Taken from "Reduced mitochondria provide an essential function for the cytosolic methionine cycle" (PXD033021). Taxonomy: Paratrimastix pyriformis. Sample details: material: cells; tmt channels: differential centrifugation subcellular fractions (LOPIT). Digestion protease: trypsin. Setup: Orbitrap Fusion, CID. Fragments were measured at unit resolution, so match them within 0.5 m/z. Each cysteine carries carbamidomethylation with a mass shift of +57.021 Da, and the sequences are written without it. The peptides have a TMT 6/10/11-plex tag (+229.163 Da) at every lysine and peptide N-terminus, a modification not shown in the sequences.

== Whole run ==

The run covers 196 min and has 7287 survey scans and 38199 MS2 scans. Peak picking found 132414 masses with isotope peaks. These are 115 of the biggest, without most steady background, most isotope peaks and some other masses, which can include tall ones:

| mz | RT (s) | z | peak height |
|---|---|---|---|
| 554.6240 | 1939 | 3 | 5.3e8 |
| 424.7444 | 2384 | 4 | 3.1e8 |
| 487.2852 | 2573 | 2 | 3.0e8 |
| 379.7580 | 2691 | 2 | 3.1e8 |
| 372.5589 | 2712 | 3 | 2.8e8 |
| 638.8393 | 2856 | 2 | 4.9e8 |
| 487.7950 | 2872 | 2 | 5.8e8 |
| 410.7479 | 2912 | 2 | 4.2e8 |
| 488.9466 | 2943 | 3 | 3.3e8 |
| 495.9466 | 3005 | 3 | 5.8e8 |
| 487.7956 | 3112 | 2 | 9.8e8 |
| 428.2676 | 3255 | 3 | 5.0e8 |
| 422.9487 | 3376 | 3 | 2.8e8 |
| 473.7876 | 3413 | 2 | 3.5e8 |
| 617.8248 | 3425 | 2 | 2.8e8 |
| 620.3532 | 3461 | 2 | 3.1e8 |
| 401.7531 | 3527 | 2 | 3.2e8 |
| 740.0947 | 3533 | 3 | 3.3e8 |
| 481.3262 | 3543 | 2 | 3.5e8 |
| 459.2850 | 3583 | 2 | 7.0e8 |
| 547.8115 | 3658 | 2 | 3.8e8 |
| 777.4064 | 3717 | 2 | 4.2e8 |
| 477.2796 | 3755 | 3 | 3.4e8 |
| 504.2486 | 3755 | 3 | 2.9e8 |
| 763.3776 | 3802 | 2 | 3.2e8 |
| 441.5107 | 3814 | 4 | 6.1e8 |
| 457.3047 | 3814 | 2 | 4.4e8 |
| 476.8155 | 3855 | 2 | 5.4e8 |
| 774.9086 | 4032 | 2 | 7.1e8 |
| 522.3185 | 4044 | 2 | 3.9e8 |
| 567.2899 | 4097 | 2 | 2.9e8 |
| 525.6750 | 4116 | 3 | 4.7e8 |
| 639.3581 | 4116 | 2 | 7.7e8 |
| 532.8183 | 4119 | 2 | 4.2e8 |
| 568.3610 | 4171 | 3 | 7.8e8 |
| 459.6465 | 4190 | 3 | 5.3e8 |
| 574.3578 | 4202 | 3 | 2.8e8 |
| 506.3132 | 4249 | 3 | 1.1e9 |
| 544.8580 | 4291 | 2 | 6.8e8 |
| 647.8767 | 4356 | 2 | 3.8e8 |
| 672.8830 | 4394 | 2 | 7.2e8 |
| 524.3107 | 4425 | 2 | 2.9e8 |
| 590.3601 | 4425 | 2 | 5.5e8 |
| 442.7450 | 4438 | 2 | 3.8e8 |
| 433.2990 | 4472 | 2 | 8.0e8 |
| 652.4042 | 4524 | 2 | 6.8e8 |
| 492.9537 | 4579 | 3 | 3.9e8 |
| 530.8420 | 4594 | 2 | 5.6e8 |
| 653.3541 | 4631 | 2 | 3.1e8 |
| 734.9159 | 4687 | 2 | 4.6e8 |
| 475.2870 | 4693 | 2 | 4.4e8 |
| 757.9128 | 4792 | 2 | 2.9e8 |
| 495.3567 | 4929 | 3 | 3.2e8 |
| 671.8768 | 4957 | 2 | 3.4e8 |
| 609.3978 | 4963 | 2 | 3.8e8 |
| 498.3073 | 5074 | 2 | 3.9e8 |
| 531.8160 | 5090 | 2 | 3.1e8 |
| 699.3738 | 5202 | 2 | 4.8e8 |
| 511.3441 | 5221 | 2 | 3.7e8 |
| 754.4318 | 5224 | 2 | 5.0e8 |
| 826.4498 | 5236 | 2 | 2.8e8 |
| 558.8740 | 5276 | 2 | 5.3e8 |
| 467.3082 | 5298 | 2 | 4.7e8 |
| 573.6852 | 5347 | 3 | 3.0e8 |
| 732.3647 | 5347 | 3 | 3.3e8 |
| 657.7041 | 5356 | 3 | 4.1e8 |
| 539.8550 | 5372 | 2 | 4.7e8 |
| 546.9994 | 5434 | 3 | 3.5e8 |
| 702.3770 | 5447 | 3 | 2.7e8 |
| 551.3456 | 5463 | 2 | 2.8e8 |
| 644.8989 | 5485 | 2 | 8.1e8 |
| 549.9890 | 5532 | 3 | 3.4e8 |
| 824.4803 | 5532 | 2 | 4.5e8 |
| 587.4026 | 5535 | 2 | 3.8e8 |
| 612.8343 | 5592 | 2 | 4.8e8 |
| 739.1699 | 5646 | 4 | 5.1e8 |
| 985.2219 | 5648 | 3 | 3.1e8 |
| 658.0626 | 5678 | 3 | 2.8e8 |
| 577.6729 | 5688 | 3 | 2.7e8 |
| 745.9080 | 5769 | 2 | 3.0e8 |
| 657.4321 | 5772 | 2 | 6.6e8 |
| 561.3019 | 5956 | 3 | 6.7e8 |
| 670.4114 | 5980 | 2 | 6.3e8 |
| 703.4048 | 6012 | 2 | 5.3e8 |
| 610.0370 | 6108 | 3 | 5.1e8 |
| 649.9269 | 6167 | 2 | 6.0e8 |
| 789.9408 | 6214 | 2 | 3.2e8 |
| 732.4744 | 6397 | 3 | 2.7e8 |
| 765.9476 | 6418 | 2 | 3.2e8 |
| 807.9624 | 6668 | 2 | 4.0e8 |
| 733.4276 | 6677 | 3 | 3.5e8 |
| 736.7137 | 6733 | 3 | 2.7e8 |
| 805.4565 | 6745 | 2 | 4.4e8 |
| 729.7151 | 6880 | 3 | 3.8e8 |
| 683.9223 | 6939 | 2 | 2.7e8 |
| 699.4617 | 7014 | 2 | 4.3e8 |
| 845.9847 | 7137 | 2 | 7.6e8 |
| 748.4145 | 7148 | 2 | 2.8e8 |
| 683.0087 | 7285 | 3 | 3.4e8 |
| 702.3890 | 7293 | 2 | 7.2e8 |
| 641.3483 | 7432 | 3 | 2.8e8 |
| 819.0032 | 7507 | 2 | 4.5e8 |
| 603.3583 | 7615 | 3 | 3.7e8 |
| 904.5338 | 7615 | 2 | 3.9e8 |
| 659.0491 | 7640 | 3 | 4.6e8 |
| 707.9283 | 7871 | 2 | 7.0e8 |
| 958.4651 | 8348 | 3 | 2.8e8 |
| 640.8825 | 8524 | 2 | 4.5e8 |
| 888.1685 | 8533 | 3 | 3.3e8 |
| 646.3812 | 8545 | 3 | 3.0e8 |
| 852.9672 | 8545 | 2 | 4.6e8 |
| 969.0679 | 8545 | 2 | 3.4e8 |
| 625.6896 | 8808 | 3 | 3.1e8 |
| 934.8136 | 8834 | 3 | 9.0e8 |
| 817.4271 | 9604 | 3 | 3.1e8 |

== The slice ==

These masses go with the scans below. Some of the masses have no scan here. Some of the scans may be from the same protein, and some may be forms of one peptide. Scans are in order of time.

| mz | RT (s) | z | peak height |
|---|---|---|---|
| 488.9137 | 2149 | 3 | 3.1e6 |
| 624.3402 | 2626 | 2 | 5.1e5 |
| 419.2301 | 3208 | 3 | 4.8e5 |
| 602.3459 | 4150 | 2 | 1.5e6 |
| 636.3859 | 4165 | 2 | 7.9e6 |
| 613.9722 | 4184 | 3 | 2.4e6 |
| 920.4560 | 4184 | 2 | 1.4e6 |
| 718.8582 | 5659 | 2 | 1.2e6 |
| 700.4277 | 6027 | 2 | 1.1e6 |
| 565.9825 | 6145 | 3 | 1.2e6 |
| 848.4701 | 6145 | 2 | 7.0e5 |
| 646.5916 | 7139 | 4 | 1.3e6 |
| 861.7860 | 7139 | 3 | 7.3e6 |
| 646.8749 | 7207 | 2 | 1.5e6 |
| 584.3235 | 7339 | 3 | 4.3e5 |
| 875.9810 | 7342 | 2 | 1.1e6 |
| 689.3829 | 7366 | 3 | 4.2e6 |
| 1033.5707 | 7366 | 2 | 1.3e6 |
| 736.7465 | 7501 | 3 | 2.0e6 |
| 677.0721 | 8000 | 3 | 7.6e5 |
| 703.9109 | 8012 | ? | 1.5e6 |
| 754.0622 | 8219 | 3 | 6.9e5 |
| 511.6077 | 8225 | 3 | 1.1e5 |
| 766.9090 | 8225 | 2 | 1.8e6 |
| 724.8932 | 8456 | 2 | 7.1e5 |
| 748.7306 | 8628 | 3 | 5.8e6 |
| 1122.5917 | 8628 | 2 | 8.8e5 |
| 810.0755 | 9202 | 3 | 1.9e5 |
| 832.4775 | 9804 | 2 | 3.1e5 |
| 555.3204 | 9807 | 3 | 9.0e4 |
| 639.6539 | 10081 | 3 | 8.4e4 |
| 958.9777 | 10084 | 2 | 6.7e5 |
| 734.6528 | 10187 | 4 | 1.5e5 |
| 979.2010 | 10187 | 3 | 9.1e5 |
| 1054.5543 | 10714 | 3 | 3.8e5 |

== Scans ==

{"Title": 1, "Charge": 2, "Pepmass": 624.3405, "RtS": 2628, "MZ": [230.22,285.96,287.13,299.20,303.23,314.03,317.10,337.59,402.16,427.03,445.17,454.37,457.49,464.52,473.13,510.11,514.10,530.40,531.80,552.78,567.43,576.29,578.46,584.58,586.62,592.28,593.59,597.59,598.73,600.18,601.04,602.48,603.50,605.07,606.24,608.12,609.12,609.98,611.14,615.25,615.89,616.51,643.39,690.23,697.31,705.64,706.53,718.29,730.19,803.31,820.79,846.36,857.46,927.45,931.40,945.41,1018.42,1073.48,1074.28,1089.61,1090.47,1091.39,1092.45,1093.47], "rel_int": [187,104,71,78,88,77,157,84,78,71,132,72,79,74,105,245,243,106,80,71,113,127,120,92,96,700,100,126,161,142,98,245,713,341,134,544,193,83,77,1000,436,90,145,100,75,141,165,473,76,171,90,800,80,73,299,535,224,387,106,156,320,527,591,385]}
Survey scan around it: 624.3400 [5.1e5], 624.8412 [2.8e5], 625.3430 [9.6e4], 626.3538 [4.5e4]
Peak annotations:
ion	m/z
y2 +QR	303.23
y3 +V	402.16
y5 +IQ	643.39
y6 +C	803.31
y7 +Q	931.40
b1 +S	317.10
b2 +Q	445.17
b3 +C	605.07
b4 +I	718.29
b5 +Q	846.36
b6 +V	945.41
b7 +Q	1073.48
b2-18	427.03
b6-18	927.45
parent-18^2	615.25
b3+i	606.24
Likeliest peptide: SQCIQVQR
Conf.: 99%
Lower-ranked matches: nothing close

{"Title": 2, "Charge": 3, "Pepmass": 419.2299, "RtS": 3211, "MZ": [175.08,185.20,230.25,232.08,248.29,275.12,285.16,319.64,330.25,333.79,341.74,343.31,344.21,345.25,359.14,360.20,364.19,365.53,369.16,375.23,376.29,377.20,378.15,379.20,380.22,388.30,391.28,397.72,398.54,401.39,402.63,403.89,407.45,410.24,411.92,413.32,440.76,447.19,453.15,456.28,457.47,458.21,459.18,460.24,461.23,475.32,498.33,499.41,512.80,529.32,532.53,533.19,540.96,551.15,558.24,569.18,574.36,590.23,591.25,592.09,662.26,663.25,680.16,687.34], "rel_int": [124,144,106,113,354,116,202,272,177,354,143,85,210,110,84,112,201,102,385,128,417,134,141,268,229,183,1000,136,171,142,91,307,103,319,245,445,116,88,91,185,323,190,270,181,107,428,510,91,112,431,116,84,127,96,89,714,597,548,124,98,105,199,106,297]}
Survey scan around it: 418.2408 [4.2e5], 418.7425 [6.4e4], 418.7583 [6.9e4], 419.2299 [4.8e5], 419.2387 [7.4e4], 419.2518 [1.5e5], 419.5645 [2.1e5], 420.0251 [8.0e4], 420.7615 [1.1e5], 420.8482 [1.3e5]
Peak annotations:
ion	m/z
y1 +R	175.08
y2 +G	232.08
y3 +H	369.16
y4 +E	498.33
y5 +A	569.18
y5^2	285.16
y6^2 +L	341.74
b2 +AS	388.30
b3 +W	574.36
b4 +L	687.34
b4^2	344.21
b7^2 +AEH	512.80
a2	360.20
parent-18^3	413.32
y4+i	499.41
Likeliest peptide: ASWLAEHGR
Conf.: 99%
Lower-ranked matches: nothing close

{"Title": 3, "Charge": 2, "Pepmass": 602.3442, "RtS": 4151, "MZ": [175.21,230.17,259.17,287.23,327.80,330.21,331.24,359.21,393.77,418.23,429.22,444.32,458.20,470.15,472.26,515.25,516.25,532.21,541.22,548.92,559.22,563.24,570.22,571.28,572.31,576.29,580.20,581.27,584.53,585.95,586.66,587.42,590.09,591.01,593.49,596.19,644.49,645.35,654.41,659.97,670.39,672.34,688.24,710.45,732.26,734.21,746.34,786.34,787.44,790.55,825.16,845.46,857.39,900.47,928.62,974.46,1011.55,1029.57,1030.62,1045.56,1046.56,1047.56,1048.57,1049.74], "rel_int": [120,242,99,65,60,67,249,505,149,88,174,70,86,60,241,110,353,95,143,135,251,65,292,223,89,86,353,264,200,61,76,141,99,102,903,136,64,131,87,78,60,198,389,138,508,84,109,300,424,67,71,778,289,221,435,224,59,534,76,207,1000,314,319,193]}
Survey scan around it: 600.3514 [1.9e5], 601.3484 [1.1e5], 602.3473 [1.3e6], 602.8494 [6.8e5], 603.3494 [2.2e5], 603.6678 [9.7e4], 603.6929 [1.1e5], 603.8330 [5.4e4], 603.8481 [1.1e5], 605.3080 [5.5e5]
Peak annotations:
ion	m/z
y1 +R	175.21
y4 +VIE	516.25
y5 +E	645.35
y6 +T	746.34
y7 +V	845.46
b1 +E	359.21
b2 +V	458.20
b3 +T	559.22
b4 +E	688.24
b5 +V	787.44
b6 +I	900.47
b7 +E	1029.57
y2-17	287.23
b3-18	541.22
b4-18	670.39
b7-18	1011.55
a1	331.24
parent-18^2	593.49
b7+i	1030.62
Likeliest peptide: EVTEVIER
Conf.: 98%
Lower-ranked matches: nothing close

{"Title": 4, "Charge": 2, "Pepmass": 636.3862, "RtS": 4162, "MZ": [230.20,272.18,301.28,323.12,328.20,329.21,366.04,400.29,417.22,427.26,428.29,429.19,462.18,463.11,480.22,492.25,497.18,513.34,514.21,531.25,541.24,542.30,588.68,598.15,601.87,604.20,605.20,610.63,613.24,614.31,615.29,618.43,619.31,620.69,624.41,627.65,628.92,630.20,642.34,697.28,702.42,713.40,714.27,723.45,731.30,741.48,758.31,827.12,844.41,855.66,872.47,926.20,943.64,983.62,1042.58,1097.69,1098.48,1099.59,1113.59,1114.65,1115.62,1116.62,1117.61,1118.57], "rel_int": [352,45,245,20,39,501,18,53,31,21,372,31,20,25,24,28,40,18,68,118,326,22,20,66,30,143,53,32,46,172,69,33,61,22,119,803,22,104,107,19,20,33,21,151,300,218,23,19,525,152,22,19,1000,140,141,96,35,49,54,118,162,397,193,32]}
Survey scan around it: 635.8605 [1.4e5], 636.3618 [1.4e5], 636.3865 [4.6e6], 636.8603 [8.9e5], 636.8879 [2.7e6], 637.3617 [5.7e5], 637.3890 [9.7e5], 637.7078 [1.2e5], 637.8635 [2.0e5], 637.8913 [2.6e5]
Peak annotations:
ion	m/z
y3 +QNR	417.22
y4 +N	531.25
y5 +V	630.20
y6 +T	731.30
y7 +L	844.41
y8 +V	943.64
b1 +V	329.21
b2 +V	428.29
b3 +L	541.24
b4 +T	642.34
b5 +V	741.48
b6 +N	855.66
b7 +Q	983.62
b8 +N	1097.69
y2-17	272.18
y4-17	514.21
y5-17	613.24
b4-18	624.41
b5-18	723.45
a1	301.28
parent-18^2	627.65
b2+i	429.19
b3+i	542.30
Likeliest peptide: VVLTVNQNR
Conf.: 99%
Lower-ranked matches: nothing close

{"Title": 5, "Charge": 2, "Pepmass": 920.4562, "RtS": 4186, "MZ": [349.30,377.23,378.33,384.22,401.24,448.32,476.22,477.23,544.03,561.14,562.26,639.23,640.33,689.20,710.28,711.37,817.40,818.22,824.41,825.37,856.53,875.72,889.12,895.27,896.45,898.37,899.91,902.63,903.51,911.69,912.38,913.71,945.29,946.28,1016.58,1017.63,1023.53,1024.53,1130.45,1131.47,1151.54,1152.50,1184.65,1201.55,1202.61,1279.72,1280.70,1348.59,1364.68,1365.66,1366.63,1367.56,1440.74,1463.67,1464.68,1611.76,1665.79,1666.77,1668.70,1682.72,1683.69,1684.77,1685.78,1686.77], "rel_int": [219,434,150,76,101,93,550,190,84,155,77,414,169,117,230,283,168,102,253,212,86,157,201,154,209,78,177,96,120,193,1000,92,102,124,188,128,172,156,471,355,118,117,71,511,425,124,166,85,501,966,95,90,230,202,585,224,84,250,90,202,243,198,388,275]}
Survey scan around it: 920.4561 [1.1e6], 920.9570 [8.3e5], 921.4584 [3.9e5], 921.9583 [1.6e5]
Peak annotations:
ion	m/z
y3 +PER	401.24
y4 +C	561.14
y5 +Q	689.20
y6 +Q	817.40
y7 +Q	945.29
y9 +NA	1130.45
y10 +A	1201.55
y11 +Y	1364.68
y12 +V	1463.67
b1 +F	377.23
b2 +V	476.22
b3 +Y	639.23
b4 +A	710.28
b5 +N	824.41
b7 +AQ	1023.53
b8 +Q	1151.54
b9 +Q	1279.72
b12 +CPE	1665.79
y3-17	384.22
y10-17	1184.65
a1	349.30
a2	448.32
parent-18^2	911.69
parent-17^2	912.38
b1+i	378.33
b2+i	477.23
y4+i	562.26
b3+i	640.33
y6+i	818.22
y9+i	1131.47
y10+i	1202.61
Likeliest peptide: FVYANAQQQCPER
Conf.: 99%
Lower-ranked matches: nothing close

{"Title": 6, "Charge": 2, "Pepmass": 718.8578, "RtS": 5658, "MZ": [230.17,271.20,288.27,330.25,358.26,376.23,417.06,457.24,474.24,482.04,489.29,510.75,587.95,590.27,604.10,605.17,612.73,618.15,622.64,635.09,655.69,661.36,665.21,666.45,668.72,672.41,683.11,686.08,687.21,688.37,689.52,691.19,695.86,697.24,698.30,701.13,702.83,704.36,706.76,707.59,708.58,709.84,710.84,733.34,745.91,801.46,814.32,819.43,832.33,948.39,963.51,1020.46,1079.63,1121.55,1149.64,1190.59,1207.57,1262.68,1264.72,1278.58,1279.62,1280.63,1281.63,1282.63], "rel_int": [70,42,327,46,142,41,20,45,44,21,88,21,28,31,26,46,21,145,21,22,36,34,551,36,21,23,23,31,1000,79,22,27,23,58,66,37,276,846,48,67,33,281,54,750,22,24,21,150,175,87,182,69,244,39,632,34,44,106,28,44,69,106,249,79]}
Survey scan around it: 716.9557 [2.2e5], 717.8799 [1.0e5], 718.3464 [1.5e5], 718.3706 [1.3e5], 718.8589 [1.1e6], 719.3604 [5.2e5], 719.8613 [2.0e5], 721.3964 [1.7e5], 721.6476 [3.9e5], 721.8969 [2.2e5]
Peak annotations:
ion	m/z
y2 +LR	288.27
y4 +GE	474.24
y6 +VM	704.36
y7 +D	819.43
y8 +E	948.39
y9 +M	1079.63
b1 +Q	358.26
b2 +M	489.29
b3 +E	618.15
b4 +D	733.34
b5 +V	832.33
b6 +M	963.51
b7 +G	1020.46
b8 +E	1149.64
b9 +L	1262.68
y2-17	271.20
y4-17	457.24
y7-18	801.46
a1	330.25
a3	590.27
a8	1121.55
parent-18^2	709.84
Likeliest peptide: QMEDVMGELR
Conf.: 99%
Lower-ranked matches: nothing close

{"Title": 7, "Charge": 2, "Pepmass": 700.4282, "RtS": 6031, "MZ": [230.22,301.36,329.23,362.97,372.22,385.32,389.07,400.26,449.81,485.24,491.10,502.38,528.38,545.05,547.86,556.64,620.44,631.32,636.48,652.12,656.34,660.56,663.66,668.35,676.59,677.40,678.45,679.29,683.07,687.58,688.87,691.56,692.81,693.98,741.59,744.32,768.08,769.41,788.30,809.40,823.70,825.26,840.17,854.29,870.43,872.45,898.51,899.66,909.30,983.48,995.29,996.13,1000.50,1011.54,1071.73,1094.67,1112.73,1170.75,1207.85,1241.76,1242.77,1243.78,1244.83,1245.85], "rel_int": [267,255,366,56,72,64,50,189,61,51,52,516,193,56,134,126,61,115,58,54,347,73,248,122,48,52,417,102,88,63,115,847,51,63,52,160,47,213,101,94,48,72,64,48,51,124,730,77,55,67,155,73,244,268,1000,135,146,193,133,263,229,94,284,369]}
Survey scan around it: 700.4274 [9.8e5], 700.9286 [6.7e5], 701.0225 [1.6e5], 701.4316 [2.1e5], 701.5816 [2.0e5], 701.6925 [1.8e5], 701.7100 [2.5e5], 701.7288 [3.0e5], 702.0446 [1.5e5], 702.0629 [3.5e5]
Peak annotations:
ion	m/z
y3 +TLR	389.07
y4 +L	502.38
y5 +E	631.32
y6 +L	744.32
y7 +Q	872.45
y8 +Q	1000.50
y9 +A	1071.73
b1 +V	329.23
b2 +A	400.26
b3 +Q	528.38
b4 +Q	656.34
b5 +L	769.41
b6 +E	898.51
b7 +L	1011.54
b8 +T	1112.73
y4-17	485.24
b8-18	1094.67
b9-18	1207.85
a1	301.36
a6	870.43
parent-18^2	691.56
b6+i	899.66
Likeliest peptide: VAQQLELTLR
Conf.: 99%
Lower-ranked matches: nothing close

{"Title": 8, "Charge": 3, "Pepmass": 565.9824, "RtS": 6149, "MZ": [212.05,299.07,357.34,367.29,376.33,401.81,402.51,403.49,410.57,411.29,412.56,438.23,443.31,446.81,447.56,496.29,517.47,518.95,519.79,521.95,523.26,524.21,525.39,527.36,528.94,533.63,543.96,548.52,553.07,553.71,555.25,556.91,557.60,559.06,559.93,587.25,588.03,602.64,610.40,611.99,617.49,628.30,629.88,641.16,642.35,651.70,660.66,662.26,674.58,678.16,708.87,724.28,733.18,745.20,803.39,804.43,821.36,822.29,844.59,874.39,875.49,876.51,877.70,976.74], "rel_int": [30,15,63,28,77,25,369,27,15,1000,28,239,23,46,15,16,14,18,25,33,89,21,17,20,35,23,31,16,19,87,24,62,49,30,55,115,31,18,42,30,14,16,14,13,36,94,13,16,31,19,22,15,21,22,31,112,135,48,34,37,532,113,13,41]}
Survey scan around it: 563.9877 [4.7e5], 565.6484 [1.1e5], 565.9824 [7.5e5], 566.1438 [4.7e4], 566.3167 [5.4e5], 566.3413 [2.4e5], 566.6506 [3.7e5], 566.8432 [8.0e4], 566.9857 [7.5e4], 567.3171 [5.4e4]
Peak annotations:
ion	m/z
y1 +K	376.33
y2 +F	523.26
y3 +S	610.40
y5 +PN	821.36
y5^2	411.29
y6^2 +A	446.81
b5	804.43
b6 +A	875.49
b8^2 +PN	543.96
b9^2 +S	587.25
b10-18^2	651.70
b5^2 or y5-18^2	402.51
y8-17^2 or y8-18^2	553.71
y2+i	524.21
y5+i	822.29
b6+i	876.51
Likeliest peptide: VLMCAAPNSFK
Conf.: 99%
Lower-ranked matches: nothing close

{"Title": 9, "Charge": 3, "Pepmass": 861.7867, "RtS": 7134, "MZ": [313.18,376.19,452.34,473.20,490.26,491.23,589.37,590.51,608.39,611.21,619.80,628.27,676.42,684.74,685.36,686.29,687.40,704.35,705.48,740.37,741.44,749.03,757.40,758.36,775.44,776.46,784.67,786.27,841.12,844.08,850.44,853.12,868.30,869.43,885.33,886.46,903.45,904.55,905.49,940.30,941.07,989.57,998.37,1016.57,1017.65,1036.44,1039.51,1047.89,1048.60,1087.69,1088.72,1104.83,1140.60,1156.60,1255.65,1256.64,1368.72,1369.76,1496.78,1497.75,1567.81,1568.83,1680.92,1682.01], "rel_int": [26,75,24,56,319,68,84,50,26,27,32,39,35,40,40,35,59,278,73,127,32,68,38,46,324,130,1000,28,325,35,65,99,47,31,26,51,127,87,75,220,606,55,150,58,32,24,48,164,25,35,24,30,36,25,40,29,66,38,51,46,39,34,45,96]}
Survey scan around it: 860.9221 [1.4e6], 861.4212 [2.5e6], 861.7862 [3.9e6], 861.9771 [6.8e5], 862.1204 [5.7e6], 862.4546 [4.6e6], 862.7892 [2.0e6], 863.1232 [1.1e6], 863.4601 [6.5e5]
Peak annotations:
ion	m/z
y1 +K	376.19
y2 +N	490.26
y3 +V	589.37
y4 +D	704.35
y5 +A	775.44
y6 +Q	903.45
y6^2	452.34
y7 +L	1016.57
y8 +A	1087.69
y9^2 +Q	608.39
b3 +AFY	611.21
b4 +E	740.37
b5 +Q	868.30
b7 +GN	1039.51
b8 +T	1140.60
b9 +D	1255.65
b9^2	628.27
b10 +L	1368.72
b10^2	684.74
b11 +Q	1496.78
b11^2	749.03
b12 +A	1567.81
b12^2	784.67
b13 +L	1680.92
b13^2	841.12
b15^2 +QA	940.30
b16^2 +D	998.37
b17^2 +V	1047.89
y4-17	687.40
y5-18	757.40
y5-17	758.36
y6-17	886.46
b5-18	850.44
y2+i	491.23
y4+i	705.48
b4+i	741.44
y5+i	776.46
b5+i	869.43
y6+i	904.55
y7+i	1017.65
y8+i	1088.72
b9+i	1256.64
b10+i	1369.76
b11+i	1497.75
b12+i	1568.83
Likeliest peptide: AFYEQGNTDLQALQADVNK
Conf.: 99%
Lower-ranked matches: nothing close

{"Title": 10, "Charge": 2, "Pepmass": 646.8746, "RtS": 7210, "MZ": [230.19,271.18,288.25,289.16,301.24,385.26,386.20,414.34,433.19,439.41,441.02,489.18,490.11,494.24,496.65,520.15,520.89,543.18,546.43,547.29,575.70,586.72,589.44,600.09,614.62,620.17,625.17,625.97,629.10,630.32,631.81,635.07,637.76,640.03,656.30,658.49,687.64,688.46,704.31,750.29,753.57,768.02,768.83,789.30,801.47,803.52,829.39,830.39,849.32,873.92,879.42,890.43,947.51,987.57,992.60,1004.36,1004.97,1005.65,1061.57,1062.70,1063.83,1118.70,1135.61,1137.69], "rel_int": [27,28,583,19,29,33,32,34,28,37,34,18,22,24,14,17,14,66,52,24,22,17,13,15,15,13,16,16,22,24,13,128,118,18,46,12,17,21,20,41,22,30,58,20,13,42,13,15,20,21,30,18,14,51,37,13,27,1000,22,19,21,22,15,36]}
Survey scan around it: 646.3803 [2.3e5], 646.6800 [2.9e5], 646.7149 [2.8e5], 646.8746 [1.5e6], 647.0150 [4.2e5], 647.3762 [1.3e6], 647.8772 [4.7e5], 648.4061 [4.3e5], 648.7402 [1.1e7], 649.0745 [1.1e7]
Peak annotations:
ion	m/z
y2 +LR	288.25
y7	879.42
y8 +I	992.60
b1 +A	301.24
b2 +I	414.34
b3 +E	543.18
b4 +L	656.30
b5 +F	803.52
b7 +SD	1005.65
b8 +L	1118.70
y2-17	271.18
y3-18	385.26
b7-18	987.57
parent-18^2	637.76
Likeliest peptide: AIELFSDLR
Conf.: 99%
Lower-ranked matches: nothing close

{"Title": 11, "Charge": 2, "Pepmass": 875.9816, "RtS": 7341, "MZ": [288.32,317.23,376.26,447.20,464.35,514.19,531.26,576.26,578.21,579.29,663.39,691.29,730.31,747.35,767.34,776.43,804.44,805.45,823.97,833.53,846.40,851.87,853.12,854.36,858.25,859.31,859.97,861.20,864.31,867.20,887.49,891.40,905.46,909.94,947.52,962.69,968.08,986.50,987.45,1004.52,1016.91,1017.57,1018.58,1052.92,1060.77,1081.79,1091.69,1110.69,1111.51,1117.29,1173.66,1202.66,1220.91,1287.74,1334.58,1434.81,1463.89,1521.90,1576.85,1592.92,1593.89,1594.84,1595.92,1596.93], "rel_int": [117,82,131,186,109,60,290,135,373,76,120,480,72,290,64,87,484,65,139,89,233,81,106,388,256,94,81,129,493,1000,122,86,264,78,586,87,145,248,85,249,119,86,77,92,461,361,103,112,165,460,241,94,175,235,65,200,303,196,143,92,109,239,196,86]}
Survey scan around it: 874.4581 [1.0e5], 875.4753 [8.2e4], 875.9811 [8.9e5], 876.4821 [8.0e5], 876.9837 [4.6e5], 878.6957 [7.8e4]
Peak annotations:
ion	m/z
y2 +LR	288.32
y4 +NE	531.26
y6 +SE	747.35
y7 +V	846.40
y8 +T	947.52
y9 +L	1060.77
y10 +L	1173.66
y11 +N	1287.74
y12 +F	1434.81
b1 +S	317.23
b2 +F	464.35
b3 +N	578.21
b4 +L	691.29
b5 +L	804.44
b6 +T	905.46
b7 +V	1004.52
b8 +S	1091.69
b10 +EN	1334.58
b11 +E	1463.89
b12 +L	1576.85
y4-17	514.19
y6-17	730.31
b6-18	887.49
b7-18	986.50
b9-18	1202.66
a4	663.39
a5	776.43
parent-18^2	867.20
b3+i	579.29
b5+i	805.45
b7-18+i	987.45
Likeliest peptide: SFNLLTVSENELR
Conf.: 99%
Lower-ranked matches: nothing close

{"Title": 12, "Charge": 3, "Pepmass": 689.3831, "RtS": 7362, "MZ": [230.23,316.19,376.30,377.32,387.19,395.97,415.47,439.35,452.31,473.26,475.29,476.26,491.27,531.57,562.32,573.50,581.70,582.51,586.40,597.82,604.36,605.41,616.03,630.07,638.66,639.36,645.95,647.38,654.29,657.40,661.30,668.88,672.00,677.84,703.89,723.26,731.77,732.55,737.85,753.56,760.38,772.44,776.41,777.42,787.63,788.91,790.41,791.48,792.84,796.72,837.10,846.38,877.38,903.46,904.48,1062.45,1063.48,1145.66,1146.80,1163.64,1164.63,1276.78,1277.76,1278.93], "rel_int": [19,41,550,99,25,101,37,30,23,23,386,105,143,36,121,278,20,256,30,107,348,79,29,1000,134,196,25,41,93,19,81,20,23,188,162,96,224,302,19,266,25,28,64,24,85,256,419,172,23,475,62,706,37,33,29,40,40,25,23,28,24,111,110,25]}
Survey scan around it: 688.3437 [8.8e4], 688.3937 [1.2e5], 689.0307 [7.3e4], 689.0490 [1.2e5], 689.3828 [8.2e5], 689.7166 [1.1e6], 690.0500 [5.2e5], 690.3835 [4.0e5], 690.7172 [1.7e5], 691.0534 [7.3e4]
Peak annotations:
ion	m/z
y1 +K	376.30
y2 +V	475.29
y3 +E	604.36
y4 +W	790.41
y4^2	395.97
y5 +L	903.46
y5^2	452.31
y9^2	645.95
y11^2 +VE	760.38
b4	647.38
b5 +E	776.41
b6 +T	877.38
b8 +GQ	1062.45
b9 +T	1163.64
b9^2	582.51
b10 +L	1276.78
b10^2	638.66
b11^2 +W	731.77
b12^2 +E	796.72
b13^2 +V	846.38
y4-18	772.44
b9-18^2	573.50
b10-18^2	630.07
b12-18^2	787.63
b13-18^2	837.10
y1+i	377.32
y2+i	476.26
y3+i	605.41
b5+i	777.42
y4+i	791.48
b9+i	1164.63
b10+i	1277.76
Likeliest peptide: GFNVETGQTLWEVK
Conf.: 99%
Lower-ranked matches: nothing close

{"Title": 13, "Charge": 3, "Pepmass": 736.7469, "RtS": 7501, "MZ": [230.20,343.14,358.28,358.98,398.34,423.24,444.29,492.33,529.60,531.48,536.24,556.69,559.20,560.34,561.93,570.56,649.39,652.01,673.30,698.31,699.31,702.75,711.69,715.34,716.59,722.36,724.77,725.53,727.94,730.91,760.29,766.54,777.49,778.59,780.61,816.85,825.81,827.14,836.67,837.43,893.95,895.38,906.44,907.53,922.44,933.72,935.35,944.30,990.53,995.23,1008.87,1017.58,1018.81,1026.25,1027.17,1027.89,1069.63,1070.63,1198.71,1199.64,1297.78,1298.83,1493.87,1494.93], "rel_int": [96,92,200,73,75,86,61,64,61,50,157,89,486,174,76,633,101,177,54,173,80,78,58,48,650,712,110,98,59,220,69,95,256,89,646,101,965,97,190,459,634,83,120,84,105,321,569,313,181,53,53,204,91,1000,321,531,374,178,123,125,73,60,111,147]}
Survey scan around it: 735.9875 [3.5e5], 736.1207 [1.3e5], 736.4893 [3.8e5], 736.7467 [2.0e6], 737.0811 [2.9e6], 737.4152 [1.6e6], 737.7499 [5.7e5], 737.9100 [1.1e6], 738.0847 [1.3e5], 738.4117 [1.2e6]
Peak annotations:
ion	m/z
y3 +TFR	423.24
y4 +L	536.24
y6 +QL	777.49
y7 +E	906.44
y8 +Y	1069.63
y9 +E	1198.71
y10 +V	1297.78
y12 +PV	1493.87
y13^2 +R	825.81
y15^2 +TD	933.72
b1 +I	343.14
b2 +T	444.29
b3 +D	559.20
b4 +R	715.34
b4^2	358.28
b8^2	570.56
b9^2 +Y	652.01
b10^2 +E	716.59
b11^2 +Q	780.61
b12^2 +L	837.43
b13^2 +L	893.95
b14^2 +T	944.30
b15^2 +F	1017.58
b15-18^2	1008.87
a3	531.48
y5 or y10^2	649.39
parent-18^3	730.91
b3+i	560.34
y6+i	778.59
y7+i	907.53
y8+i	1070.63
y10+i	1298.83
Likeliest peptide: ITDRPVVEYEQLLTFR
Conf.: 99%
Lower-ranked matches: nothing close

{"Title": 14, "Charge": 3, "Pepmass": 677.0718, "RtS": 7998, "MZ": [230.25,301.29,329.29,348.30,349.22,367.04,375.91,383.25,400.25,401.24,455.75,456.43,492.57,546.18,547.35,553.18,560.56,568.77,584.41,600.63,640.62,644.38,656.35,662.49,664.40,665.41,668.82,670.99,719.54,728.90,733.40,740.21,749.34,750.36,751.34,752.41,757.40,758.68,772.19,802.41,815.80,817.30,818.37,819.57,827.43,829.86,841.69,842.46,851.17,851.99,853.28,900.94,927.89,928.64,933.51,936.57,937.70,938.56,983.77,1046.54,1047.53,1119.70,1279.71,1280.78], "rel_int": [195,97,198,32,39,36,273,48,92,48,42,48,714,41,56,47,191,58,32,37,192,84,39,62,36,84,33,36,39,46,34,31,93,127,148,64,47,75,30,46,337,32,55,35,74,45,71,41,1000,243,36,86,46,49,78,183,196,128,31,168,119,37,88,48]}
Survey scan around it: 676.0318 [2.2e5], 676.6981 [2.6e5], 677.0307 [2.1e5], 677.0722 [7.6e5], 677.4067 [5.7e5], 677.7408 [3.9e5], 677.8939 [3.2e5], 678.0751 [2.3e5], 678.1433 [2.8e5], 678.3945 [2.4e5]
Peak annotations:
ion	m/z
y3 +PQR	400.25
y4 +K	757.40
y6 +LL	983.77
y6^2	492.57
y8^2 +TD	600.63
y10^2 +AW	728.90
y12^2 +PF	851.17
b1 +V	329.29
b4 +PFA	644.38
b7 +WTD	1046.54
b10^2 +LLK	815.80
y3-17	383.25
a1	301.29
b7+i	1047.53
Likeliest peptide: VPFAWTDLLKPQR
Conf.: 99%
Lower-ranked matches: nothing close

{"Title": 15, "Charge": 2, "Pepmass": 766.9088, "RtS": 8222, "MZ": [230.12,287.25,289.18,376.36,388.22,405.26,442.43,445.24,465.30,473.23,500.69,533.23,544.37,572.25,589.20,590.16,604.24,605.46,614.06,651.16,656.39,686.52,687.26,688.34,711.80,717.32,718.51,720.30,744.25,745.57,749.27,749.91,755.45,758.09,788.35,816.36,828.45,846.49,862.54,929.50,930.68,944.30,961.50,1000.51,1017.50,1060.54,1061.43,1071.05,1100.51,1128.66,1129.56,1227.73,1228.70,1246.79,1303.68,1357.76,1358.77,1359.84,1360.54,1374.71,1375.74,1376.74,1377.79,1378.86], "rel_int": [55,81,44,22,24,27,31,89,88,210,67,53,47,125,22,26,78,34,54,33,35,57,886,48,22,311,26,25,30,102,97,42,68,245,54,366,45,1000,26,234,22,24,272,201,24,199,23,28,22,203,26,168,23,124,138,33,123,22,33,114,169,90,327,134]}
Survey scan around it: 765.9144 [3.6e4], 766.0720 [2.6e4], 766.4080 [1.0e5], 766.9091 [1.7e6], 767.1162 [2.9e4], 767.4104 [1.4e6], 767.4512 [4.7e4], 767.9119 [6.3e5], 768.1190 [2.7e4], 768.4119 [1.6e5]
Peak annotations:
ion	m/z
y3 +VMR	405.26
y4 +Q	533.23
y5 +A	604.24
y6 +L	717.32
y7 +E	846.49
y8 +D	961.50
y9 +V	1060.54
y10 +W	1246.79
b1 +G	287.25
b2 +W	473.23
b3 +V	572.25
b4 +D	687.26
b5 +E	816.36
b6 +L	929.50
b7 +A	1000.51
b8 +Q	1128.66
b9 +V	1227.73
b10 +M	1358.77
y2-17	289.18
y3-17	388.22
y7-18	828.45
a2	445.24
a3	544.37
a5	788.35
a8	1100.51
parent-18^2	758.09
b4+i	688.34
y6+i	718.51
b6+i	930.68
y9+i	1061.43
b8+i	1129.56
b10+i	1359.84
Likeliest peptide: GWVDELAQVMR
Conf.: 99%
Lower-ranked matches: nothing close

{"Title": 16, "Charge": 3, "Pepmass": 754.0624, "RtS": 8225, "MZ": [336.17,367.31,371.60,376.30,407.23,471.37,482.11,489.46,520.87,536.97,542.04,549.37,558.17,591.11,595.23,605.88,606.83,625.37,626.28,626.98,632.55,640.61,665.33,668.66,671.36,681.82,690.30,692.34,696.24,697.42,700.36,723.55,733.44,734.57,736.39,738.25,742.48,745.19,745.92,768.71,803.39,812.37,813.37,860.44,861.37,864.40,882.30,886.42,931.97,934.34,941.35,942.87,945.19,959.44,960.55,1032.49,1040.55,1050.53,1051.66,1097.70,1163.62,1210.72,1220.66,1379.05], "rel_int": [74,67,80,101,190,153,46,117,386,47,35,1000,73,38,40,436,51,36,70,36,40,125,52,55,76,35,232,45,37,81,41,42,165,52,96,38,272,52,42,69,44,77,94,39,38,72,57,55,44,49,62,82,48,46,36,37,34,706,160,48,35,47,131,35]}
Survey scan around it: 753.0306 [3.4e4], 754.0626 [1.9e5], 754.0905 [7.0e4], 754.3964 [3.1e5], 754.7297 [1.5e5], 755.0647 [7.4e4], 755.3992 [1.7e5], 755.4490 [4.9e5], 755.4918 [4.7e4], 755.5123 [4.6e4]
Peak annotations:
ion	m/z
y9	882.30
y11 +PA	1050.53
y12 +L	1163.62
y13 +G	1220.66
b4	558.17
b5 +L	671.36
b6 +A	742.48
b7 +A	813.37
b7^2	407.23
b8^2 +Q	471.37
b9 +V	1040.55
b9^2	520.87
b10 +G	1097.70
b10^2	549.37
b11 +L	1210.72
b11^2	605.88
b13^2 +PA	690.30
y7-18	696.24
y9-18	864.40
y11+i	1051.66
Likeliest peptide: DAAALAAQVGLPAPAATSTSTM[Oxidation]
Conf.: 90%
Lower-ranked matches: nothing close

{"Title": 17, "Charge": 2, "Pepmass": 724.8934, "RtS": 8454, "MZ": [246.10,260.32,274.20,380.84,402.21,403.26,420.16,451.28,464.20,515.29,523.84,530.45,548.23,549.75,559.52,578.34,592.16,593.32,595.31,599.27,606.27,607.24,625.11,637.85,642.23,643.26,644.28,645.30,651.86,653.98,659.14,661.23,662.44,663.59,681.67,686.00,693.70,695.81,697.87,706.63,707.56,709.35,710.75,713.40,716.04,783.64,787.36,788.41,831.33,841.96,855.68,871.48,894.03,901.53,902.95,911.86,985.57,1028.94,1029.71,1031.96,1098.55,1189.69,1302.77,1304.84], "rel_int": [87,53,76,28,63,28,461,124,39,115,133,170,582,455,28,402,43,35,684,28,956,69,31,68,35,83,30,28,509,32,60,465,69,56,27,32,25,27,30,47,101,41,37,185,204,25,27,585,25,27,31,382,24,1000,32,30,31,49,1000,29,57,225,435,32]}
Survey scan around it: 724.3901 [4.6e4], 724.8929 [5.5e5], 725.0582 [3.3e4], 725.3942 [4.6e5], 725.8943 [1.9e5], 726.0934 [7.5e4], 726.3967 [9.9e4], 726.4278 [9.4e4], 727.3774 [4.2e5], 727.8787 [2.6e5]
Peak annotations:
ion	m/z
y3 +CLQ	420.16
y4 +Q	548.23
y5 +L	661.23
y7 +PI	871.48
y8 +N	985.57
b2 +FS	464.20
b3 +N	578.34
b5 +PI	788.41
b6 +L	901.53
b7 +Q	1029.71
b8 +C	1189.69
b9 +L	1302.77
y3-18	402.21
y5-18	643.26
parent-18^2	716.04
Likeliest peptide: FSNPILQCLQ
Conf.: 99%
Lower-ranked matches: nothing close

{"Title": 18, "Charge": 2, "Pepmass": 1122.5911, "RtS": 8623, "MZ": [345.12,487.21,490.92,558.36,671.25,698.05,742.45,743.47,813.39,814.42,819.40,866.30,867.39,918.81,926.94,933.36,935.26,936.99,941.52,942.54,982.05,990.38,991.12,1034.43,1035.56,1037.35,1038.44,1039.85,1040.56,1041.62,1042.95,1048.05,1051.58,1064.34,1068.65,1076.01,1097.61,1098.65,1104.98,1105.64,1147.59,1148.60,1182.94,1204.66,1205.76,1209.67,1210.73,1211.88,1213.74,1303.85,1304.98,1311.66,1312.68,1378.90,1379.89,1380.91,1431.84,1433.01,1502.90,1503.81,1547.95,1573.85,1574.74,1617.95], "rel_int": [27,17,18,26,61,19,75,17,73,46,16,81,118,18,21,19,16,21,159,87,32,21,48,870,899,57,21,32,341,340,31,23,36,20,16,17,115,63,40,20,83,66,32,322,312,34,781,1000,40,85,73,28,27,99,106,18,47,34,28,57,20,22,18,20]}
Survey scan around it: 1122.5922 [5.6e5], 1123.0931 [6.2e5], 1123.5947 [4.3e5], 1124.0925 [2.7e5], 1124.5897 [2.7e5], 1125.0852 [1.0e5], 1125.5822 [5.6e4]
Relative to scan 16, this peptide measures about 16.00 Da lighter. The peaks in common include scan 16's b4, b5, b6, b7, b9, b10 and b11. Shifted by that mass: scan 16's y9 to 866.30, y11 to 1034.43, y12 to 1147.59, y13 to 1204.66.
Peak annotations:
ion	m/z
y9	866.30
y11 +PA	1034.43
y12 +L	1147.59
y13 +G	1204.66
y14 +V	1303.85
y15 +Q	1431.84
y17 +AA	1573.85
b1 +D	345.12
b4 +AAA	558.36
b5 +L	671.25
b6 +A	742.45
b7 +A	813.39
b8 +Q	941.52
b9 +V	1040.56
b10 +G	1097.61
b11 +L	1210.73
b13 +PA	1378.90
b16 +PAA	1617.95
b6+i	743.47
b7+i	814.42
b8+i	942.54
b10+i	1098.65
y12+i	1148.60
y14+i	1304.98
b13+i	1379.89
y15+i	1433.01
y17+i	1574.74
Likeliest peptide: DAAALAAQVGLPAPAATSTSTM
Conf.: 99%
Lower-ranked matches: nothing close

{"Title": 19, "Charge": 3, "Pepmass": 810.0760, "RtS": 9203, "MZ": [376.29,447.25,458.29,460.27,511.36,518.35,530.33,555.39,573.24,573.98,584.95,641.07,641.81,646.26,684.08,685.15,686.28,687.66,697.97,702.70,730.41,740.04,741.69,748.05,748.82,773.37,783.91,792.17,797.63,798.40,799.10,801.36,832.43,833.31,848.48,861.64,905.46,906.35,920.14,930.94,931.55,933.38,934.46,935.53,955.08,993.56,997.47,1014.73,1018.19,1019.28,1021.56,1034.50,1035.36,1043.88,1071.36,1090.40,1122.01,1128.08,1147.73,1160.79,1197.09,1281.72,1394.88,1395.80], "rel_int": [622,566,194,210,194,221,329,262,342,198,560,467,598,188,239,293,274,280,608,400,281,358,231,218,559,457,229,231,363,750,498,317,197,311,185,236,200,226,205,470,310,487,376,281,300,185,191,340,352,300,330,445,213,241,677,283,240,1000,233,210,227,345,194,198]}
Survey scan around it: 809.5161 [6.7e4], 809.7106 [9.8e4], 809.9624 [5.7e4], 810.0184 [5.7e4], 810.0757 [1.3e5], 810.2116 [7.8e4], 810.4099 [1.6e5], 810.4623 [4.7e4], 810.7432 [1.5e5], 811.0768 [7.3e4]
Peak annotations:
ion	m/z
y4	458.29
y5 +D	573.24
y7 +AE	773.37
y8 +C	933.38
y10 +LT	1147.73
b2 +MV	460.27
b7	1021.56
b7^2	511.36
b9 +FL	1281.72
b9^2	641.81
b10 +L	1394.88
b10^2	697.97
b11^2 +T	748.82
b16^2	1014.73
b17^2 +L	1071.36
y5-18	555.39
a7	993.56
y9 or y18^2	1034.50
b10+i	1395.80
Likeliest peptide: MVPYGDEFLLTCAEDGLIR
Conf.: 99%
Lower-ranked matches: nothing close

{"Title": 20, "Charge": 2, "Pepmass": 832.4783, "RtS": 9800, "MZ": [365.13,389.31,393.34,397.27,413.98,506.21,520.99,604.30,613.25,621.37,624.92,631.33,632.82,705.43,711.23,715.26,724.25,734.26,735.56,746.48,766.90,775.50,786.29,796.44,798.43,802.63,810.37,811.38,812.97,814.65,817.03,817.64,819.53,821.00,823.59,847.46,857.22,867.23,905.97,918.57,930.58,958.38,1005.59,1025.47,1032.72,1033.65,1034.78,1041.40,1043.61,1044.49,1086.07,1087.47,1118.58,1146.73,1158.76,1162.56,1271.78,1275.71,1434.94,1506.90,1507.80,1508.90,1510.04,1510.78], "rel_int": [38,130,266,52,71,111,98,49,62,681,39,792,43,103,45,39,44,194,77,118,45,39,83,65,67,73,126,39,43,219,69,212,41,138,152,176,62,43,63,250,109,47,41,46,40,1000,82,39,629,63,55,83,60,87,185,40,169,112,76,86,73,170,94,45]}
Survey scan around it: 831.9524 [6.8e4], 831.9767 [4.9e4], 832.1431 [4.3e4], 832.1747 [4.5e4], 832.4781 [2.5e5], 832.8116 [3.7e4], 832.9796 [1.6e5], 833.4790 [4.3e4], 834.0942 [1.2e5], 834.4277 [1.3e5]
Peak annotations:
ion	m/z
y3 +TLR	389.31
y5 +IE	631.33
y6 +D	746.48
y7 +A	817.64
y8 +L	930.58
y9 +L	1043.61
y10 +D	1158.76
y11 +L	1271.78
b1 +Y	393.34
b3 +LD	621.37
b5 +LL	847.46
b6 +A	918.57
b7 +D	1033.65
b8 +I	1146.73
b9 +E	1275.71
a5	819.53
a7	1005.59
parent-18^2	823.59
b7+i	1034.78
y9+i	1044.49
Likeliest peptide: YLDLLADIETLR
Conf.: 99%
Lower-ranked matches: nothing close

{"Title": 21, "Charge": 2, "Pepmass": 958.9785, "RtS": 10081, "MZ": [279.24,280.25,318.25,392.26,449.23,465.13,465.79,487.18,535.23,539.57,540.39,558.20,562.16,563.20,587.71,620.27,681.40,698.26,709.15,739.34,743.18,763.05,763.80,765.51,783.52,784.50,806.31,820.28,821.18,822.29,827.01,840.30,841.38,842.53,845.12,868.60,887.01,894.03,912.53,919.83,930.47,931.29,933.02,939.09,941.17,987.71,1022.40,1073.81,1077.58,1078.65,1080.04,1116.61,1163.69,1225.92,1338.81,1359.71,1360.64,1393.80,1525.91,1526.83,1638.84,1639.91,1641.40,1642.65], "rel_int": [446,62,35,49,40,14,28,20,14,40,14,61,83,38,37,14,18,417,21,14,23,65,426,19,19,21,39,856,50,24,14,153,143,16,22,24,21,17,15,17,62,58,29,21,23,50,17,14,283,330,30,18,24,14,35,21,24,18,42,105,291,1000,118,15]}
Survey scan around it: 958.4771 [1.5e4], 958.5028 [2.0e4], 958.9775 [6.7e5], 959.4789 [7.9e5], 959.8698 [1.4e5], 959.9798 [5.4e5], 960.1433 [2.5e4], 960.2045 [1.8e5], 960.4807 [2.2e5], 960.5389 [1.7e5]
Peak annotations:
ion	m/z
y2 +PY	279.24
y3 +I	392.26
y6 +YGM	743.18
y7 +P	840.30
y11	1359.71
b3 +EQA	558.20
b6 +PQF	930.47
b7 +F	1077.58
b11	1525.91
b12 +I	1638.84
y5-18	562.16
b6-18	912.53
y5-18+i	563.20
Likeliest peptide: EQAPQFFPYGMIPY
Conf.: 99%
Lower-ranked matches: nothing close

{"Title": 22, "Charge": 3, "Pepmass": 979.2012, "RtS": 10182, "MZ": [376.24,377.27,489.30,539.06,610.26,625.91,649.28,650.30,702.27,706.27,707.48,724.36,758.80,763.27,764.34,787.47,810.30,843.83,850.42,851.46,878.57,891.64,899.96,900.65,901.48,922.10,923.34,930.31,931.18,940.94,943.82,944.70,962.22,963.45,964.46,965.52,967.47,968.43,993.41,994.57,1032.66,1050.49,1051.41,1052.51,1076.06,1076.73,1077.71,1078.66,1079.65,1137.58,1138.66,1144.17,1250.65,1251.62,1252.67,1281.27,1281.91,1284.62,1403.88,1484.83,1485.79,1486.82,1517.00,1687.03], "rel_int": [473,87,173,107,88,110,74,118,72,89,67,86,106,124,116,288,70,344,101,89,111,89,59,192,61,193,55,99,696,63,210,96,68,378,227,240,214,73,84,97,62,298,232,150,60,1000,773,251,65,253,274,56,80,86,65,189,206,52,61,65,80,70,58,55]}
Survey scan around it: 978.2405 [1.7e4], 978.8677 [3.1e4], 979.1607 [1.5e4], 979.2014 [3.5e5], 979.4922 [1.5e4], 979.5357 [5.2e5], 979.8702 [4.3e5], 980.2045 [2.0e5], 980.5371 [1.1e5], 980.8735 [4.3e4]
Peak annotations:
ion	m/z
y1 +K	376.24
y2 +I	489.30
y3 +C	649.28
y4 +G	706.27
y5 +G	763.27
y6 +D	878.57
y7 +D	993.41
y8 +G	1050.49
y9 +S	1137.58
y10 +L	1250.65
y10^2	625.91
y16^2	930.31
y22^2	1281.91
b4	650.30
b6 +SL	850.42
b7 +L	963.45
b8 +L	1076.73
b8^2	539.06
b14^2	843.83
b15^2 +L	899.96
b16^2 +S	943.82
y1+i	377.27
b7+i	964.46
y8+i	1051.41
b8+i	1077.71
Likeliest peptide: SGLYSLLLPNDLGLLSGDDGGCIK
Conf.: 99%
Lower-ranked matches: nothing close

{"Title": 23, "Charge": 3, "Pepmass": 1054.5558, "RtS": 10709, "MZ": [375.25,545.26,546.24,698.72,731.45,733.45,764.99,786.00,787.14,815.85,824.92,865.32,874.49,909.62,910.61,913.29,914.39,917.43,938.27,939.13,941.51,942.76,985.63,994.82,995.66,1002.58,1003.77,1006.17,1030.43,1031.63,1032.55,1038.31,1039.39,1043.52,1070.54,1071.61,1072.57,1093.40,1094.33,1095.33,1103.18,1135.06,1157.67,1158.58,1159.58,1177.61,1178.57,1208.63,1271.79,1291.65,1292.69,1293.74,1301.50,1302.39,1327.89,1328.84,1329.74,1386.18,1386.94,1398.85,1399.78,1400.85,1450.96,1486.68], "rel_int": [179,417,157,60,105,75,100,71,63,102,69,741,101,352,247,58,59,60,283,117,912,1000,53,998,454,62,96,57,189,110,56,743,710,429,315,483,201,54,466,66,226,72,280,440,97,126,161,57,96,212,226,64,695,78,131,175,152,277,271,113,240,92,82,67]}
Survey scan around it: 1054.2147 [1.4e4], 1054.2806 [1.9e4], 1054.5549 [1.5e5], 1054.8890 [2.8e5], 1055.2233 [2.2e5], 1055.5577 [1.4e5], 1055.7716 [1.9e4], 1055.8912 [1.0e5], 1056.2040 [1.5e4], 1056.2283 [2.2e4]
Peak annotations: -
Likeliest peptide: no reliable match

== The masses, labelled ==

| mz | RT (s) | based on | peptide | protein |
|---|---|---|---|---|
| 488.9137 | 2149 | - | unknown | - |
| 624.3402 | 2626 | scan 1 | SQCIQVQR | FYVE-type domain-containing protein (A0ABQ8USS0) |
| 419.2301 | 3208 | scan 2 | ASWLAEHGR | Intraflagellar transport protein 122 homolog (A0ABQ8UJX9) |
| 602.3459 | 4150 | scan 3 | EVTEVIER | FYVE-type domain-containing protein (A0ABQ8USS0) |
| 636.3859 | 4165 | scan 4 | VVLTVNQNR | Rad60/SUMO-like domain-containing protein (A0ABQ8U9M5) |
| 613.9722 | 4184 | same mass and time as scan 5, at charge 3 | FVYANAQQQCPER | Intraflagellar transport protein 122 homolog (A0ABQ8UJX9) |
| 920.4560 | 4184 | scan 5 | FVYANAQQQCPER | Intraflagellar transport protein 122 homolog (A0ABQ8UJX9) |
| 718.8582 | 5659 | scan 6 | QMEDVMGELR | Rad60/SUMO-like domain-containing protein (A0ABQ8U9M5) |
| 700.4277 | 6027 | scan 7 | VAQQLELTLR | Vacuolar protein sorting-associated protein 13a (A0ABQ8UEC9) |
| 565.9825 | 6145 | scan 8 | VLMCAAPNSFK | Rad60/SUMO-like domain-containing protein (A0ABQ8U9M5) |
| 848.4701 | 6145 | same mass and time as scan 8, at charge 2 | VLMCAAPNSFK | Rad60/SUMO-like domain-containing protein (A0ABQ8U9M5) |
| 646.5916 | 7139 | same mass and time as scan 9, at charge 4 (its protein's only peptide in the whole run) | AFYEQGNTDLQALQADVNK | Syntaxin 8 (A0ABQ8UJ22) (rests on one peptide) |
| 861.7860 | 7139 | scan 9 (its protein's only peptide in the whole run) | AFYEQGNTDLQALQADVNK | Syntaxin 8 (A0ABQ8UJ22) (rests on one peptide) |
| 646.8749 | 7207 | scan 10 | AIELFSDLR | Intraflagellar transport protein 122 homolog (A0ABQ8UJX9) |
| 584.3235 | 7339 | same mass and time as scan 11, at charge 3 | SFNLLTVSENELR | FYVE-type domain-containing protein (A0ABQ8USS0) |
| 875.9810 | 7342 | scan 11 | SFNLLTVSENELR | FYVE-type domain-containing protein (A0ABQ8USS0) |
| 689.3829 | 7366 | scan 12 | GFNVETGQTLWEVK | Coatomer subunit delta (CopD) (A0ABQ8UIF6) |
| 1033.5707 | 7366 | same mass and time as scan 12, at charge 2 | GFNVETGQTLWEVK | Coatomer subunit delta (CopD) (A0ABQ8UIF6) |
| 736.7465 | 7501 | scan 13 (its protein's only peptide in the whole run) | ITDRPVVEYEQLLTFR | ubiquitinyl hydrolase 1 (A0ABQ8UB21) (rests on one peptide) |
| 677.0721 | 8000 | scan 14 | VPFAWTDLLKPQR | Vacuolar protein sorting-associated protein 13a (A0ABQ8UEC9) |
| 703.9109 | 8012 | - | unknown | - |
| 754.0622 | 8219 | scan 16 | DAAALAAQVGLPAPAATSTSTM[Oxidation] | Vesicle-fusing ATPase (A0ABQ8U9R8) |
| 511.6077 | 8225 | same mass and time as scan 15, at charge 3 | GWVDELAQVMR | Intraflagellar transport protein 122 homolog (A0ABQ8UJX9) |
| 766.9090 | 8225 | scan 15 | GWVDELAQVMR | Intraflagellar transport protein 122 homolog (A0ABQ8UJX9) |
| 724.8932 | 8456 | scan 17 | FSNPILQCLQ | Vesicle-fusing ATPase (A0ABQ8U9R8) |
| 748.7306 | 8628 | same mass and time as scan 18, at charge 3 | DAAALAAQVGLPAPAATSTSTM | Vesicle-fusing ATPase (A0ABQ8U9R8) |
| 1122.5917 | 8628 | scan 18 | DAAALAAQVGLPAPAATSTSTM | Vesicle-fusing ATPase (A0ABQ8U9R8) |
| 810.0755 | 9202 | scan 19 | MVPYGDEFLLTCAEDGLIR | Coatomer subunit delta (CopD) (A0ABQ8UIF6) |
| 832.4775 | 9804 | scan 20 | YLDLLADIETLR | Intraflagellar transport protein 122 homolog (A0ABQ8UJX9) |
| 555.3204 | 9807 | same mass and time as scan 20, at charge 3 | YLDLLADIETLR | Intraflagellar transport protein 122 homolog (A0ABQ8UJX9) |
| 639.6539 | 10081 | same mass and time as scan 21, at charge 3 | EQAPQFFPYGMIPY | Vesicle-fusing ATPase (A0ABQ8U9R8) |
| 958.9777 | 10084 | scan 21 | EQAPQFFPYGMIPY | Vesicle-fusing ATPase (A0ABQ8U9R8) |
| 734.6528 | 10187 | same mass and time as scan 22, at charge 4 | SGLYSLLLPNDLGLLSGDDGGCIK | Coatomer subunit delta (CopD) (A0ABQ8UIF6) |
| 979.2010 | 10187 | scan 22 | SGLYSLLLPNDLGLLSGDDGGCIK | Coatomer subunit delta (CopD) (A0ABQ8UIF6) |
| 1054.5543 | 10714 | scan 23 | unknown | - |

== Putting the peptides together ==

- Scans 1, 3 and 11: 3 peptides of FYVE-type domain-containing protein (PAPYR_3429, A0ABQ8USS0). These scans cover residues 608-615, 715-727 and 808-815 of its 879 residues.
- Scans 2, 5, 10, 15 and 20: 5 peptides of Intraflagellar transport protein 122 homolog (PAPYR_6413, A0ABQ8UJX9). These scans cover residues 794-805, 842-850, 909-919, 1009-1017 and 1145-1157 of its 1495 residues.
- Scans 4, 6 and 8: 3 peptides of Rad60/SUMO-like domain-containing protein (PAPYR_8960, A0ABQ8U9M5). These scans cover residues 147-156, 168-176 and 181-191 of its 282 residues.
- Scans 7 and 14: 2 peptides of Vacuolar protein sorting-associated protein 13a (PAPYR_9288, A0ABQ8UEC9). These scans cover residues 1623-1635 and 2445-2454 of its 2468 residues.
- Scans 12, 19 and 22: 3 peptides of Coatomer subunit delta (CopD) (PAPYR_8079, A0ABQ8UIF6). These scans cover residues 167-180, 189-212 and 321-339 of its 507 residues.
- Scans 16, 17, 18 and 21: 3 peptides of Vesicle-fusing ATPase (PAPYR_9961, A0ABQ8U9R8). These scans cover residues 139-152, 325-334 and 492-513 of its 513 residues.